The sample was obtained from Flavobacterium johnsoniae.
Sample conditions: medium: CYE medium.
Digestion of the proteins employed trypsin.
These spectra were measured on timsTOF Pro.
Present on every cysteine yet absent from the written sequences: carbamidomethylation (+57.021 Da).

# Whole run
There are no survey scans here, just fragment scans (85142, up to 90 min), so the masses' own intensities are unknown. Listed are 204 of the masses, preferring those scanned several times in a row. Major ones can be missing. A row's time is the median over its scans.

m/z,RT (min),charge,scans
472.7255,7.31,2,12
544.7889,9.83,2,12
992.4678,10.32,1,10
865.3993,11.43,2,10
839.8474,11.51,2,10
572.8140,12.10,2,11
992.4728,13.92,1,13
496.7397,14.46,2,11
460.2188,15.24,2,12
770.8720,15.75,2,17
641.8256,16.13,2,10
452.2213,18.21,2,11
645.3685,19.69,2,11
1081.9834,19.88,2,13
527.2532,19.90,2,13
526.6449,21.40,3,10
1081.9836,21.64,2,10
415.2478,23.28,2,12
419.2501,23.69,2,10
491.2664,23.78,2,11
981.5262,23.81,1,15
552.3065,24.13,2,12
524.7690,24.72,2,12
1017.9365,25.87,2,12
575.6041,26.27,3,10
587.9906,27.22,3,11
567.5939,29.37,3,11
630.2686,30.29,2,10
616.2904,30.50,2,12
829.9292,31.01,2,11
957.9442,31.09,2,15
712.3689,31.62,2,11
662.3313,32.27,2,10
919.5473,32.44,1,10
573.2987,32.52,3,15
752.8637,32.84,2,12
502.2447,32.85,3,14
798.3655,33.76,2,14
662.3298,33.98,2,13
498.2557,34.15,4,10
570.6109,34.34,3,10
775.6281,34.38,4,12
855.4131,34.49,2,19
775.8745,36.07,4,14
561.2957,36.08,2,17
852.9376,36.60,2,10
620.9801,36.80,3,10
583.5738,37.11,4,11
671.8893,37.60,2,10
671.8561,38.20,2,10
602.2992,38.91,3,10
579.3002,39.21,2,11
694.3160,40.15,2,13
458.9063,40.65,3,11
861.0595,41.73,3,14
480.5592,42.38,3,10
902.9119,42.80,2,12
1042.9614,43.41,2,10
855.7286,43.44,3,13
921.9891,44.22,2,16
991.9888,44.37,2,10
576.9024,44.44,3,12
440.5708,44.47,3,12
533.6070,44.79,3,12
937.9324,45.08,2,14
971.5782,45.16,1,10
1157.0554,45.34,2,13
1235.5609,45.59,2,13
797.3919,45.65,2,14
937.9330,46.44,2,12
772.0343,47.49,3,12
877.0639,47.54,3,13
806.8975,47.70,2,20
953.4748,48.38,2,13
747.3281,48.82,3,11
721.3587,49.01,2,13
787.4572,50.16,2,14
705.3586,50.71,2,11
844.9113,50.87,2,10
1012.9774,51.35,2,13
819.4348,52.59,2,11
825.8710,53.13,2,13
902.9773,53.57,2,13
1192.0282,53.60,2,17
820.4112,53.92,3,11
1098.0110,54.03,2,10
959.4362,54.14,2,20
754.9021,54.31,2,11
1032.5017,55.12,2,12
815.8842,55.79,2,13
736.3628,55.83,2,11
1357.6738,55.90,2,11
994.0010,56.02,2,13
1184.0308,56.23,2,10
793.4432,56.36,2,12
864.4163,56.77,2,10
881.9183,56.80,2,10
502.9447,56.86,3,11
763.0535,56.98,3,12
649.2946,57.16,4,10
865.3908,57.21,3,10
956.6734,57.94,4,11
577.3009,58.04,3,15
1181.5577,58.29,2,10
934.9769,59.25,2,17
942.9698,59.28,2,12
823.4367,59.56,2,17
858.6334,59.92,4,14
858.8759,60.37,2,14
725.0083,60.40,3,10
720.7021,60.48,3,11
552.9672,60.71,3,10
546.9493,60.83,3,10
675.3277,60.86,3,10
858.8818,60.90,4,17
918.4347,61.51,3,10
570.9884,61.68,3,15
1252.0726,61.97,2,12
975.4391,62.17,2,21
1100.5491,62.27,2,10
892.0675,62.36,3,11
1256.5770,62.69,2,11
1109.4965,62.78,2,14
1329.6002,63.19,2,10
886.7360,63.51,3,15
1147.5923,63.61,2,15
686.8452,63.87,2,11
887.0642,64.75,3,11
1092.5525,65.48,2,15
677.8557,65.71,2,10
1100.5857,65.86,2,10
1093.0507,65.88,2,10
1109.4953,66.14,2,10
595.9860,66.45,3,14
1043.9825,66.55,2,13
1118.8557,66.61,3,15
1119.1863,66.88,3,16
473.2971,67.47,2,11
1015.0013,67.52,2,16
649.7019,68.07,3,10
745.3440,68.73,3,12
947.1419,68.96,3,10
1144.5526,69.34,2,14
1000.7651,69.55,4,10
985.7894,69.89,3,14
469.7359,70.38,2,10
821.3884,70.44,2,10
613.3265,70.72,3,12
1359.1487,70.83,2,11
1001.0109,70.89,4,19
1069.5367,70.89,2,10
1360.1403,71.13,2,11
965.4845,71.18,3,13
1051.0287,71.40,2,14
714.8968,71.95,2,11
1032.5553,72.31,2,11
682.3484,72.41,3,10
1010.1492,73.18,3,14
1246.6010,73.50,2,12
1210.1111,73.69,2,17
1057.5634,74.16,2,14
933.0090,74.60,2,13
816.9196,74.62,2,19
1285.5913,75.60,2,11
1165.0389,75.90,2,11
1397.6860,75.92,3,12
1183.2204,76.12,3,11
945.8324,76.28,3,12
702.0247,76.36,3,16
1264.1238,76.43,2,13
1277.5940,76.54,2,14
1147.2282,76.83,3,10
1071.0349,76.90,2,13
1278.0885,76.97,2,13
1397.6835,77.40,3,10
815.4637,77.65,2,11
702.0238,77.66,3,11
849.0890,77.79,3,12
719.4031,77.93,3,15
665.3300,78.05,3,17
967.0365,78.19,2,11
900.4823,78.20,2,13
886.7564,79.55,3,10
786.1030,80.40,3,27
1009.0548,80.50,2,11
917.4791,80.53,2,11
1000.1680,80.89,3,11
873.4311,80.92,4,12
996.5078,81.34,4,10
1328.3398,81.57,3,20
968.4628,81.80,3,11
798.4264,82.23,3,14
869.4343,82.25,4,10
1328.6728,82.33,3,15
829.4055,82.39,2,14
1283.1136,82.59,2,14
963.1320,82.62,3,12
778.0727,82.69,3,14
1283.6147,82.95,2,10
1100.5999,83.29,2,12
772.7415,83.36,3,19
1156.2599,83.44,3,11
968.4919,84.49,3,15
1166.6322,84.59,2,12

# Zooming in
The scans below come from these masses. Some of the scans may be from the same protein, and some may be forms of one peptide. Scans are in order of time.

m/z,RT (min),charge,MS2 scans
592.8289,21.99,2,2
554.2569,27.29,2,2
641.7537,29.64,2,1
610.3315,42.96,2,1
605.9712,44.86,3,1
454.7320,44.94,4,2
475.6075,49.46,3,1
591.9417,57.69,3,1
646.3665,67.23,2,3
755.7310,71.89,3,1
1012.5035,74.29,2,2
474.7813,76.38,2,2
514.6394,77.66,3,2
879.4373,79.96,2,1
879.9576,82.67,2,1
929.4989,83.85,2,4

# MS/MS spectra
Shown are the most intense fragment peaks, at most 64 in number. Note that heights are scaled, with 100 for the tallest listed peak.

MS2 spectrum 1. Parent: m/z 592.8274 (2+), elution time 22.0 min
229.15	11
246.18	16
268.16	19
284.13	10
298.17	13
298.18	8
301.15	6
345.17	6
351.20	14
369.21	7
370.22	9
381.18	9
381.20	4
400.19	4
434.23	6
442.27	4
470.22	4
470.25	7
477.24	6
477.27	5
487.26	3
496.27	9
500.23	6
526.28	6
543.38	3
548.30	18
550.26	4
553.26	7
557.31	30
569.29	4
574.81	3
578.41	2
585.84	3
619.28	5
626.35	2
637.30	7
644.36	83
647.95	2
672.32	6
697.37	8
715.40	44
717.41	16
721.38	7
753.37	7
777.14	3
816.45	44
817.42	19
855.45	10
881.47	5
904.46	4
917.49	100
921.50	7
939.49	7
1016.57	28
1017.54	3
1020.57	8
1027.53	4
Interpreted peaks:
y9+ 917.49
y6+ 644.36
y8+ 816.45
y7+ 715.40
y11++ 557.31
y10+ 1016.57
b3+ 268.16
y11-H2O++ 548.30
y2+ 246.18
b4-H2O+ 351.20
y2-NH3+ 229.15
int(PVT) 298.18
b10+ 939.49
b4+ 369.21
y6-H2O+ 626.35
Possible peptides:
- APVTTAPATEVK	99%
Source protein: Peptidoglycan glycosyltransferase (Fjoh_1455, A5FJX5)

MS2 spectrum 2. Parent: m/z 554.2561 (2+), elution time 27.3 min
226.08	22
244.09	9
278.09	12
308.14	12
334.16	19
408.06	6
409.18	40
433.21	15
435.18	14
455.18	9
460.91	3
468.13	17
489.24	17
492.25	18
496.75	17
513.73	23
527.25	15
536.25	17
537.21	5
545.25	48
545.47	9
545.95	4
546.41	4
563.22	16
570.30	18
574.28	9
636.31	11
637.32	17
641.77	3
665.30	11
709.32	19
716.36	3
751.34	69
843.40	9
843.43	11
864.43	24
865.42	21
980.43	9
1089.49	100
Interpreted peaks:
y6+ 751.34
precursor-H2O++ 545.25
y7+ 864.43
b2-H2O+ 226.08
y4+ 489.24
y5+ 636.31
b2+ 244.09
b4-NH3+ 455.18
Possible peptides:
- QDIDFEQGR	99%
Source protein: Probable ATP-binding protein YbiT (SAMN05444388_10136, A0A1M5FQ64)

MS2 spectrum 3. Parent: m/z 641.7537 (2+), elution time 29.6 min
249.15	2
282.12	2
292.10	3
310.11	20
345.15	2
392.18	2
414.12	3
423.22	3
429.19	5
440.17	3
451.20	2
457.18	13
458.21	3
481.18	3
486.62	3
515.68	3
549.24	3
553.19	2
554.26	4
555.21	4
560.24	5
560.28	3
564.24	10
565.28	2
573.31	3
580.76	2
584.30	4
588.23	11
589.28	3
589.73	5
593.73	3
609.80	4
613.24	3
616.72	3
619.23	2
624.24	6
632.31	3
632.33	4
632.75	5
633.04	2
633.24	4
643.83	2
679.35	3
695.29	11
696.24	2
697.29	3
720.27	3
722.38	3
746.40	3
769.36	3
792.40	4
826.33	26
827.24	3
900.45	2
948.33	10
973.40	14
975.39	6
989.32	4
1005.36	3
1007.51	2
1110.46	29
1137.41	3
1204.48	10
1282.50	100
Interpreted peaks:
precursor+ 1282.50
y9+ 1110.46
y7+ 826.33
b3+ 310.11
y8+ 973.40
b4+ 457.18
y6+ 695.29
b5+ 588.23
b8+ 948.33
y5+ 564.24
a4+ 429.19
precursor-H2O++ 632.75
precursor-NH3++ 633.24
b3-H2O+ 292.10
y10++ 613.24
b9+ 1005.36
a3+ 282.12
Possible peptides:
- GDHFMMNDGMK	99%
Source protein: Alkyl hydroperoxide reductase/ Thiol specific antioxidant/ Mal allergen (Fjoh_3503, A5FE43)

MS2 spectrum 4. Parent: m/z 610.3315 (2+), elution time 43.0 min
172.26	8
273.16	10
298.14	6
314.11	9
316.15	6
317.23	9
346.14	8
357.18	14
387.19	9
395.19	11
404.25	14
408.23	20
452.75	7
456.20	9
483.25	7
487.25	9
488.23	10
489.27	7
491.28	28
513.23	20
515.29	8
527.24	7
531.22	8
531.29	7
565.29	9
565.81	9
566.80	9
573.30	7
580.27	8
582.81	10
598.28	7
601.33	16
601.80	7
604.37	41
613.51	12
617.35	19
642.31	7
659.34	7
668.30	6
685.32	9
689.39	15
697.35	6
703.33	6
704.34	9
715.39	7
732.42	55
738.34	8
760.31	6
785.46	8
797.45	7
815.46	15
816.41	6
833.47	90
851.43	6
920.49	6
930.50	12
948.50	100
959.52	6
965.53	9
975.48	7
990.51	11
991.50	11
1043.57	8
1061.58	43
Interpreted peaks:
y9+ 948.50
y8+ 833.47
y7+ 732.42
y10+ 1061.58
y6+ 604.37
y5+ 491.28
y8-H2O++ 408.23
precursor-H2O++ 601.33
y8-H2O+ 815.46
y4+ 404.25
y9-H2O+ 930.50
b5+ 488.23
y11-H2O++ 565.81
b4+ 387.19
y10-H2O+ 1043.57
b6-H2O+ 598.28
y7-NH3+ 715.39
y10++ 531.29
b8+ 816.41
int(SLD) 316.15
int(SLD-H2O) 298.14
Possible peptides:
- ASLDTQLSSAVK	99%
Source protein: LemA family protein (Fjoh_2124, A5FI19)

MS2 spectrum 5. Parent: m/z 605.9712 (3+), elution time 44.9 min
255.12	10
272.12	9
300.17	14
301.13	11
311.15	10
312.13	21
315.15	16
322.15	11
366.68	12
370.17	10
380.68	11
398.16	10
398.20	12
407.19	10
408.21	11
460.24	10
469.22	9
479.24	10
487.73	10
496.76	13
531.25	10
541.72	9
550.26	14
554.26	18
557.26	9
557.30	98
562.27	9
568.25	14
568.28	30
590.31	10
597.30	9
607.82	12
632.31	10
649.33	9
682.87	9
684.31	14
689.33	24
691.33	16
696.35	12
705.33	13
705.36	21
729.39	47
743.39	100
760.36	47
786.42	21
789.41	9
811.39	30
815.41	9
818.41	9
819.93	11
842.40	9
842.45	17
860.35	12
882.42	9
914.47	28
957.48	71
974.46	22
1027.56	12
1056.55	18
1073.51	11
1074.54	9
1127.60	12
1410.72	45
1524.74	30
Interpreted peaks:
y6+ 743.39
y5+ 557.30
y8+ 957.48
b7+ 760.36
y14+ 1524.74
b6+ 689.33
b9+ 974.46
y13++ 705.36
int(SSH) 312.13
y9+ 1056.55
y7+ 842.45
y13-H2O++ 696.35
y10+ 1127.60
b7++ 380.68
b10+ 1073.51
b3+ 407.19
y8++ 479.24
b9++ 487.73
b8-NH3+ 842.40
y15-NH3++ 818.41
Possible peptides:
- YKDPGQAVDVWSSHVK	99%
Source protein: Peptidoglycan glycosyltransferase (Fjoh_1455, A5FJX5)

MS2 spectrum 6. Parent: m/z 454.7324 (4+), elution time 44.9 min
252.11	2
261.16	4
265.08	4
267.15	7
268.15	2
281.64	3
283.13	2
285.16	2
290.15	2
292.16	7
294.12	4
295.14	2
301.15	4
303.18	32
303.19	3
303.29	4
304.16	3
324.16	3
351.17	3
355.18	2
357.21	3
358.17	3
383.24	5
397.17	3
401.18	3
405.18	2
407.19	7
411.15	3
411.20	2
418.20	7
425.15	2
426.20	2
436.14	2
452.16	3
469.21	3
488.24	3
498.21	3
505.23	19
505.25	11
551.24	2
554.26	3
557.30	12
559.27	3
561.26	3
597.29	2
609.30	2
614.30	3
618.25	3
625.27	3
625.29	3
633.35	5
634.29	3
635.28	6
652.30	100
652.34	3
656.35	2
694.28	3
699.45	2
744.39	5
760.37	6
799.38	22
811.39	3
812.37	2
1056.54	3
The same neutral mass as scan 5, at another charge and at about the same time. The peaks in common include scan 5's b3+, b7+, y5+ and y9+.
Interpreted peaks:
y5+ 557.30
b3+ 407.19
b7+ 760.37
y3+ 383.24
y9+ 1056.54
b5+ 561.26
Possible peptides:
- YKDPGQAVDVWSSHVK	90%
Source protein: Peptidoglycan glycosyltransferase (Fjoh_1455, A5FJX5)

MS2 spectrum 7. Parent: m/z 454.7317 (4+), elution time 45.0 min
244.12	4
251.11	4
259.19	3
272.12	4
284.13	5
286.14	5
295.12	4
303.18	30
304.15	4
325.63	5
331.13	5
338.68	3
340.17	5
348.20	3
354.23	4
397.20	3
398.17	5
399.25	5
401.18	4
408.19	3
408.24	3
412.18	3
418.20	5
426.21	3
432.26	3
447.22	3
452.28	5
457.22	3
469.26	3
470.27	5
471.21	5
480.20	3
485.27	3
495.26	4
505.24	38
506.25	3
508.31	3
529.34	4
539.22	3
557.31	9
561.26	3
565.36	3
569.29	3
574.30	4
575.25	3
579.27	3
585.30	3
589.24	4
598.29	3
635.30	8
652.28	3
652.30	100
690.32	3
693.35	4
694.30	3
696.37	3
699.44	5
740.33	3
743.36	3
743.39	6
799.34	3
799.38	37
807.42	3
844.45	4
Interpreted peaks:
y5+ 557.31
y6+ 743.39
y4+ 470.27
b5+ 561.26
y13-H2O++ 696.37
Possible peptides:
- YKDPGQAVDVWSSHVK	90%
Source protein: Peptidoglycan glycosyltransferase (Fjoh_1455, A5FJX5)

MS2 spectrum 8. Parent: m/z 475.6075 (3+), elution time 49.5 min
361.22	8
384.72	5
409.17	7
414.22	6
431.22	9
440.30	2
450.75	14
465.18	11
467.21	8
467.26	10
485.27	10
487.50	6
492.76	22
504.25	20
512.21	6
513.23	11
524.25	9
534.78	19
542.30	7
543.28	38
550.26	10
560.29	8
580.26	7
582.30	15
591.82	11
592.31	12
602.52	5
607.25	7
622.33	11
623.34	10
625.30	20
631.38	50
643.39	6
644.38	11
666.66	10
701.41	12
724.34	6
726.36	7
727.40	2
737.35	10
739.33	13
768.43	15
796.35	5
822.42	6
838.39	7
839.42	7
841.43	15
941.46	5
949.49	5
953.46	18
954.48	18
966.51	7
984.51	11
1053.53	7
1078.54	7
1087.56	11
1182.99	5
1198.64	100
Interpreted peaks:
y11+ 1198.64
y6+ 631.38
y10++ 543.28
y9++ 492.76
y7+ 768.43
y9+ 984.51
y9-H2O+ 966.51
y7++ 384.72
Possible peptides:
- LILTTDHGTINVK	90%
Source protein: Response regulator receiver domain-containing protein (SAMN05444388_11078, A0A1M5SPD1)

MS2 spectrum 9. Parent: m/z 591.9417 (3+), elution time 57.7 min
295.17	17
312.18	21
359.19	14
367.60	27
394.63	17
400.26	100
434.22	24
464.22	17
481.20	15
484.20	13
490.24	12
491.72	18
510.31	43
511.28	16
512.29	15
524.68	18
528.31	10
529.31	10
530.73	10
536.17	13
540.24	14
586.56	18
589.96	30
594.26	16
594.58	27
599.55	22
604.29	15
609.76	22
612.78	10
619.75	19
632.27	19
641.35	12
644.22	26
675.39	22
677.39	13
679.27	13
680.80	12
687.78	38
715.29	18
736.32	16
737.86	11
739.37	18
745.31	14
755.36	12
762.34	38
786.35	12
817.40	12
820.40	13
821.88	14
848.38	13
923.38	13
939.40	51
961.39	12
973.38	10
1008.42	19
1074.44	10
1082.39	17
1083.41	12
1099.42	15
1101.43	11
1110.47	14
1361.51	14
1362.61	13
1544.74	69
Interpreted peaks:
y4+ 400.26
y13+ 1544.74
b8+ 939.40
b11++ 687.78
b7-NH3+ 762.34
y6+ 675.39
b9-NH3+ 1082.39
b12++ 736.32
y5-NH3+ 511.28
b9+ 1099.42
y9+ 1110.47
b11-NH3++ 679.27
y11++ 680.80
y5+ 528.31
Possible peptides:
- DNALHLDCCFQPVGK	99%
Source protein: arginine deiminase (Fjoh_0366, A5FN10)

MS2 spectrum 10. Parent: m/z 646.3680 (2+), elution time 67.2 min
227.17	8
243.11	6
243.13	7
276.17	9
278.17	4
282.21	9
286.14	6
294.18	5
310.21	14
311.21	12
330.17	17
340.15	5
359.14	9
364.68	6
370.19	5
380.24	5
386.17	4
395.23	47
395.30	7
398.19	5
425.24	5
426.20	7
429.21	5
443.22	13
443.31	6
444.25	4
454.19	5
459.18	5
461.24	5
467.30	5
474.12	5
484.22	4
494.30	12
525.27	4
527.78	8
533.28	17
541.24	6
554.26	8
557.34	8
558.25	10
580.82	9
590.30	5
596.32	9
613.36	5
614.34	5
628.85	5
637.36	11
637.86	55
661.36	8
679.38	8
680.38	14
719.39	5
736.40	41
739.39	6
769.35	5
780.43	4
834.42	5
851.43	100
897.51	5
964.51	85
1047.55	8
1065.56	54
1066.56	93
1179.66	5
Interpreted peaks:
y8+ 851.43
y9+ 964.51
precursor-NH3++ 637.86
y10+ 1065.56
y3+ 395.23
y7+ 736.40
int(TLD) 330.17
y10++ 533.28
b3-H2O+ 310.21
y4+ 494.30
precursor-H2O++ 637.36
y11-H2O++ 580.82
y2-H2O+ 276.17
y6-H2O+ 661.36
y10-H2O+ 1047.55
y6+ 679.38
b2+ 227.17
int(GGQ) 243.11
int(LDG) 286.14
b9+ 897.51
y2+ 294.18
b6+ 613.36
b8-H2O+ 780.43
Possible peptides:
- LLTLDGGQVTFK	99%
Source protein: Alkyl hydroperoxide reductase/ Thiol specific antioxidant/ Mal allergen (Fjoh_3503, A5FE43)

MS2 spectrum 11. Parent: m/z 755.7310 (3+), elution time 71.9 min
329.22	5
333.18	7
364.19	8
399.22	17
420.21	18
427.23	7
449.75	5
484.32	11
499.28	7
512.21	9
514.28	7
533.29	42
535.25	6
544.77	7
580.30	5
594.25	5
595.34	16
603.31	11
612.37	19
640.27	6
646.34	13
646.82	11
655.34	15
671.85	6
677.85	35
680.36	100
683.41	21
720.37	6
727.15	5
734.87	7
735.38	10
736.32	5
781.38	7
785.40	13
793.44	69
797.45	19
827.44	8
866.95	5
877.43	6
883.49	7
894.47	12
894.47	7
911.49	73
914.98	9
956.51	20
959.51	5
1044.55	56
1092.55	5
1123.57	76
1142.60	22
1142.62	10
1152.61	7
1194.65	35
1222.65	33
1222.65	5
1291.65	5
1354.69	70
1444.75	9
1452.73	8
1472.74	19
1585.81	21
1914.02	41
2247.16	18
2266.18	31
Interpreted peaks:
y6+ 680.36
b10+ 1123.57
b8+ 911.49
y12+ 1354.69
y7+ 793.44
y5+ 533.29
a11+ 1194.65
y12++ 677.85
b11+ 1222.65
y10+ 1142.60
b6+ 683.41
b14+ 1585.81
y8+ 956.51
b13+ 1472.74
b7+ 797.45
b5+ 612.37
y4+ 420.21
b7++ 399.22
b5-NH3+ 595.34
b12++ 655.34
b12-H2O++ 646.34
b8-NH3+ 894.47
b11-NH3++ 603.31
b12-NH3++ 646.82
b4+ 484.32
b16-NH3++ 914.98
a13+ 1444.75
int(SYL) 364.19
y3+ 333.18
y13++ 734.87
int(LQAN) 427.23
b12-H2O+ 1291.65
b15++ 866.95
Possible peptides:
- LKELQANNPDVSYLFLSADK	99%
Source protein: Alkyl hydroperoxide reductase/ Thiol specific antioxidant/ Mal allergen (Fjoh_3503, A5FE43)

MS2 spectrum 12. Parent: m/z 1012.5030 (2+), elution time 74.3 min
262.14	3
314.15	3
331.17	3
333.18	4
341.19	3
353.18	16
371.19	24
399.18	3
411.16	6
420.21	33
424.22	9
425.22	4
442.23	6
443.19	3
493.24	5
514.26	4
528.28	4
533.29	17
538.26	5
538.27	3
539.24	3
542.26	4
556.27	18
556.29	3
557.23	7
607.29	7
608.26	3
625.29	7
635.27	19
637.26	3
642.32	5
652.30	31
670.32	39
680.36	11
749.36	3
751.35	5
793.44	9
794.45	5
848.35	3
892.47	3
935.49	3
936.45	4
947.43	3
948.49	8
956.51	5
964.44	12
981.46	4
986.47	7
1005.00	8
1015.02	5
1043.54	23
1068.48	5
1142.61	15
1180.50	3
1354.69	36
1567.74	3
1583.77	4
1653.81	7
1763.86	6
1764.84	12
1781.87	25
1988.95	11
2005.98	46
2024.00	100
Against scan 11, this peptide measures about 241.18 Da lighter. Shared peaks include that scan's y3+, y4+, y5+, y6+, y7+, y8+, y10+ and y12+. Moved by the same mass: scan 11's b5+ to 371.19 (b3+ here), b6+ to 442.23 (b4+ here), b7+ to 556.27 (b5+ here), b8+ to 670.32 (b6+ here), b11+ to 981.46 (b9+ here).
Interpreted peaks:
precursor+ 2024.00
b6+ 670.32
y12+ 1354.69
y4+ 420.21
b6-H2O+ 652.30
y16+ 1781.87
b3+ 371.19
y9+ 1043.54
b5+ 556.27
y5+ 533.29
b3-H2O+ 353.18
y10+ 1142.61
y16-NH3+ 1764.84
b9-NH3+ 964.44
y6+ 680.36
b4-H2O+ 424.22
y7+ 793.44
y15+ 1653.81
b4+ 442.23
y16-H2O+ 1763.86
b10+ 1068.48
b5-H2O+ 538.26
y8+ 956.51
a6+ 642.32
b9+ 981.46
a5+ 528.28
y3+ 333.18
int(QAN) 314.15
y2+ 262.14
b7-H2O+ 749.36
b5-NH3+ 539.24
Possible peptides:
- ELQANNPDVSYLFLSADK	99%
Source protein: Alkyl hydroperoxide reductase/ Thiol specific antioxidant/ Mal allergen (Fjoh_3503, A5FE43)

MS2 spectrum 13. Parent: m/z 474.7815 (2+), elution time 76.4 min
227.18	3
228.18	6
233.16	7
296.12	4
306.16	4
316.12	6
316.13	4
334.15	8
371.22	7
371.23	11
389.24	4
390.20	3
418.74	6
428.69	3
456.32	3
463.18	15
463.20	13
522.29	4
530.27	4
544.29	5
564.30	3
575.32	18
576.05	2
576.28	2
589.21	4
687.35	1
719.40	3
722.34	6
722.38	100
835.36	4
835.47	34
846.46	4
Interpreted peaks:
y5+ 722.38
y6+ 835.47
y4+ 575.32
int(FW) 334.15
int(WE) 316.13
int(FW-CO) 306.16
y3+ 389.24
b2+ 227.18
int(LFWE) 576.28
Possible peptides:
- LLFWELK	98%
Source protein: Response regulator receiver domain-containing protein (SAMN05444388_11078, A0A1M5SPD1)

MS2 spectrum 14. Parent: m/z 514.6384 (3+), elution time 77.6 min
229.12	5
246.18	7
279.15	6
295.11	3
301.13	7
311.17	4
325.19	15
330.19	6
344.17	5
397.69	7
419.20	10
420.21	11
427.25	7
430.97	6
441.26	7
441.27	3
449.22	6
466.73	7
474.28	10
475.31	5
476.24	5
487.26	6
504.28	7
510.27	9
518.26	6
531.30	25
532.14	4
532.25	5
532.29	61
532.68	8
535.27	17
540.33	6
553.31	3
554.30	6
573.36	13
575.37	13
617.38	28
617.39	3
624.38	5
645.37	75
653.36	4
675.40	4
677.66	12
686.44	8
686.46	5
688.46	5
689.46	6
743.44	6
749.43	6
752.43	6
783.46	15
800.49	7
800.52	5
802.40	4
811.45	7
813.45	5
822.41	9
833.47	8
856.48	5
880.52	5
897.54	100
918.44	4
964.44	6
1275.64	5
Interpreted peaks:
y8+ 897.54
b5+ 645.37
b4+ 532.29
a5+ 617.38
y7-NH3+ 783.46
int(IPN) 325.19
y5+ 573.36
b3+ 419.20
y4+ 474.28
y6+ 686.44
y2+ 246.18
y7+ 800.49
b7+ 856.48
int(DL) 229.12
y8-NH3+ 880.52
int(LVEV) 441.27
Possible peptides:
- RFDLIPNLVEVVK	99%
Source protein: LemA family protein (Fjoh_2124, A5FI19)

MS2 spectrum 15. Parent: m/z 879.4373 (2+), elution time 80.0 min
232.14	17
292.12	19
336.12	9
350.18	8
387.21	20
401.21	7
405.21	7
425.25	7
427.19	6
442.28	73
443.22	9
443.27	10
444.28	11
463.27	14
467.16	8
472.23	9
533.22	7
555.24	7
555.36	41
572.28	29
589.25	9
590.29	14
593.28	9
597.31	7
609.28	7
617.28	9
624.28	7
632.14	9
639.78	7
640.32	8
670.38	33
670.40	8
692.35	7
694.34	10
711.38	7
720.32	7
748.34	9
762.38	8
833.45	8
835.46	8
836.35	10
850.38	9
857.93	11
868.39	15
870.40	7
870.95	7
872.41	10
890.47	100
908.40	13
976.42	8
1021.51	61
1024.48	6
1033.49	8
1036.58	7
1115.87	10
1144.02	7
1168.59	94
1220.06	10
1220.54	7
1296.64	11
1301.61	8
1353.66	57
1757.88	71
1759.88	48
Interpreted peaks:
y8+ 890.47
y10+ 1168.59
y4+ 442.28
precursor+ 1757.88
y9+ 1021.51
y12+ 1353.66
y5+ 555.36
y6+ 670.38
b6-H2O+ 572.28
b4-H2O+ 387.21
y2+ 232.14
b8+ 868.39
b6+ 590.29
b9-NH3+ 908.40
y11+ 1296.64
int(GYD) 336.12
b8-H2O+ 850.38
int(MGYD) 467.16
y11-NH3++ 640.32
y7+ 833.45
y14++ 762.38
y4-NH3+ 425.25
b4+ 405.21
Possible peptides:
- SFGLGQFMGYDLPIGR	99%
Source protein: Peptidoglycan glycosyltransferase (Fjoh_1455, A5FJX5)

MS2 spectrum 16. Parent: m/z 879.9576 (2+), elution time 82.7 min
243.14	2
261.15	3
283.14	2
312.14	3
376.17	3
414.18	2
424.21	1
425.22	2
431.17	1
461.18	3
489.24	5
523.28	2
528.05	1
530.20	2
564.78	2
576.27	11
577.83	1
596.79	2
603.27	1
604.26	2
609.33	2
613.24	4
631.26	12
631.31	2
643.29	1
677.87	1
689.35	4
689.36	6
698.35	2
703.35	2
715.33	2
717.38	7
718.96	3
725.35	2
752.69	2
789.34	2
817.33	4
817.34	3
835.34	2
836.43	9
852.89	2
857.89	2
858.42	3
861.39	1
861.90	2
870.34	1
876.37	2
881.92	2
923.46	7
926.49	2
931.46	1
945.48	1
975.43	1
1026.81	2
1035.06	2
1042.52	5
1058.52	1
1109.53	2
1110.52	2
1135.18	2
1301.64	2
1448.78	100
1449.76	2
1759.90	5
Interpreted peaks:
y13+ 1448.78
b6+ 717.38
y9+ 1042.52
y2+ 261.15
a2+ 283.14
y4+ 523.28
y2-H2O+ 243.14
y3+ 424.21
Possible peptides:
- YFPPVISGLFDVYNK	90%
Source protein: Peptidoglycan glycosyltransferase (Fjoh_1455, A5FJX5)

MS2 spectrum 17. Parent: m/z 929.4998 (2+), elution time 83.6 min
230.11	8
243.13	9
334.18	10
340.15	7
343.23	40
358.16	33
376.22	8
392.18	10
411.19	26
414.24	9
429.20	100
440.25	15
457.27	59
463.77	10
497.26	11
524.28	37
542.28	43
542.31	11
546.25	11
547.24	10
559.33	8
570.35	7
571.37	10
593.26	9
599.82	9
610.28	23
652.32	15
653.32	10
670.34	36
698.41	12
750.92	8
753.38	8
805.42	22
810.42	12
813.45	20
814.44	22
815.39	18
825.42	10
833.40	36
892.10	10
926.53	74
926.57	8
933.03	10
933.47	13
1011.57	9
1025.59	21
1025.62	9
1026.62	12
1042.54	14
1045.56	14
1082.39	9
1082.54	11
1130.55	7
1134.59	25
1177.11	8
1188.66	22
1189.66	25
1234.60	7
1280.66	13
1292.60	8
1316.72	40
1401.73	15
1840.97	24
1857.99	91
Interpreted peaks:
b4+ 429.20
precursor+ 1857.99
y8+ 926.53
y4+ 457.27
b5+ 542.28
y3+ 343.23
y11+ 1316.72
b5-H2O+ 524.28
b6+ 670.34
b7+ 833.40
b3+ 358.16
b4-H2O+ 411.19
y10+ M+1 1189.66
y10+ 1188.66
y9+ 1025.59
y7+ 813.45
b7-H2O+ 815.39
b6-H2O+ 652.32
y4-NH3+ 440.25
b12+ 1401.73
b9+ 1045.56
y6+ 698.41
b6-NH3+ 653.32
y8++ 463.77
int(YVI) 376.22
y13++ 750.92
y5+ 570.35
b3-H2O+ 340.15
Possible peptides:
- ELDAIQYVIDQINPVK	99%
Source protein: arginine deiminase (Fjoh_0366, A5FN10)

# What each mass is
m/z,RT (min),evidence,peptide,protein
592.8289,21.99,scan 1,APVTTAPATEVK,Peptidoglycan glycosyltransferase (A5FJX5)
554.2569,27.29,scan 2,QDIDFEQGR,Probable ATP-binding protein YbiT (A0A1M5FQ64)
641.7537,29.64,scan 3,GDHFMMNDGMK,Alkyl hydroperoxide reductase/ Thiol specific antioxidant/ Mal allergen (A5FE43)
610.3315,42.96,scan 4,ASLDTQLSSAVK,LemA family protein (A5FI19)
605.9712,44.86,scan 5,YKDPGQAVDVWSSHVK,Peptidoglycan glycosyltransferase (A5FJX5)
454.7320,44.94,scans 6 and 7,YKDPGQAVDVWSSHVK,Peptidoglycan glycosyltransferase (A5FJX5)
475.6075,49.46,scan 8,LILTTDHGTINVK,Response regulator receiver domain-containing protein (A0A1M5SPD1)
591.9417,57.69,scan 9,DNALHLDCCFQPVGK,arginine deiminase (A5FN10)
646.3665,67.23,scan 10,LLTLDGGQVTFK,Alkyl hydroperoxide reductase/ Thiol specific antioxidant/ Mal allergen (A5FE43)
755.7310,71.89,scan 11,LKELQANNPDVSYLFLSADK,Alkyl hydroperoxide reductase/ Thiol specific antioxidant/ Mal allergen (A5FE43)
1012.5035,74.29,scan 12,ELQANNPDVSYLFLSADK,Alkyl hydroperoxide reductase/ Thiol specific antioxidant/ Mal allergen (A5FE43)
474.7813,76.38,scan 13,LLFWELK,Response regulator receiver domain-containing protein (A0A1M5SPD1)
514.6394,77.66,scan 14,RFDLIPNLVEVVK,LemA family protein (A5FI19)
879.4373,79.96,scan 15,SFGLGQFMGYDLPIGR,Peptidoglycan glycosyltransferase (A5FJX5)
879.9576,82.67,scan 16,YFPPVISGLFDVYNK,Peptidoglycan glycosyltransferase (A5FJX5)
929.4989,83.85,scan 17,ELDAIQYVIDQINPVK,arginine deiminase (A5FN10)

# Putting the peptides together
- Scans 1, 5, 6, 7, 15 and 16: 4 peptides of Peptidoglycan glycosyltransferase (Fjoh_1455, A5FJX5). These scans cover residues 377-408, 492-506 and 636-647 of its 657 residues.
- Scans 3, 10, 11 and 12: 4 peptides of Alkyl hydroperoxide reductase/ Thiol specific antioxidant/ Mal allergen (Fjoh_3503, A5FE43). These scans cover residues 33-44, 74-93 and 109-119 of its 164 residues.
- Scans 4 and 14: 2 peptides of LemA family protein (Fjoh_2124, A5FI19). These scans cover residues 43-55 and 86-97 of its 185 residues.
- Scans 8 and 13: 2 peptides of Response regulator receiver domain-containing protein (SAMN05444388_11078, A0A1M5SPD1). These scans cover residues 160-166 and 409-421 of its 517 residues.
- Scans 9 and 17: 2 peptides of arginine deiminase (Fjoh_0366, A5FN10). These scans cover residues 108-123 and 194-208 of its 304 residues.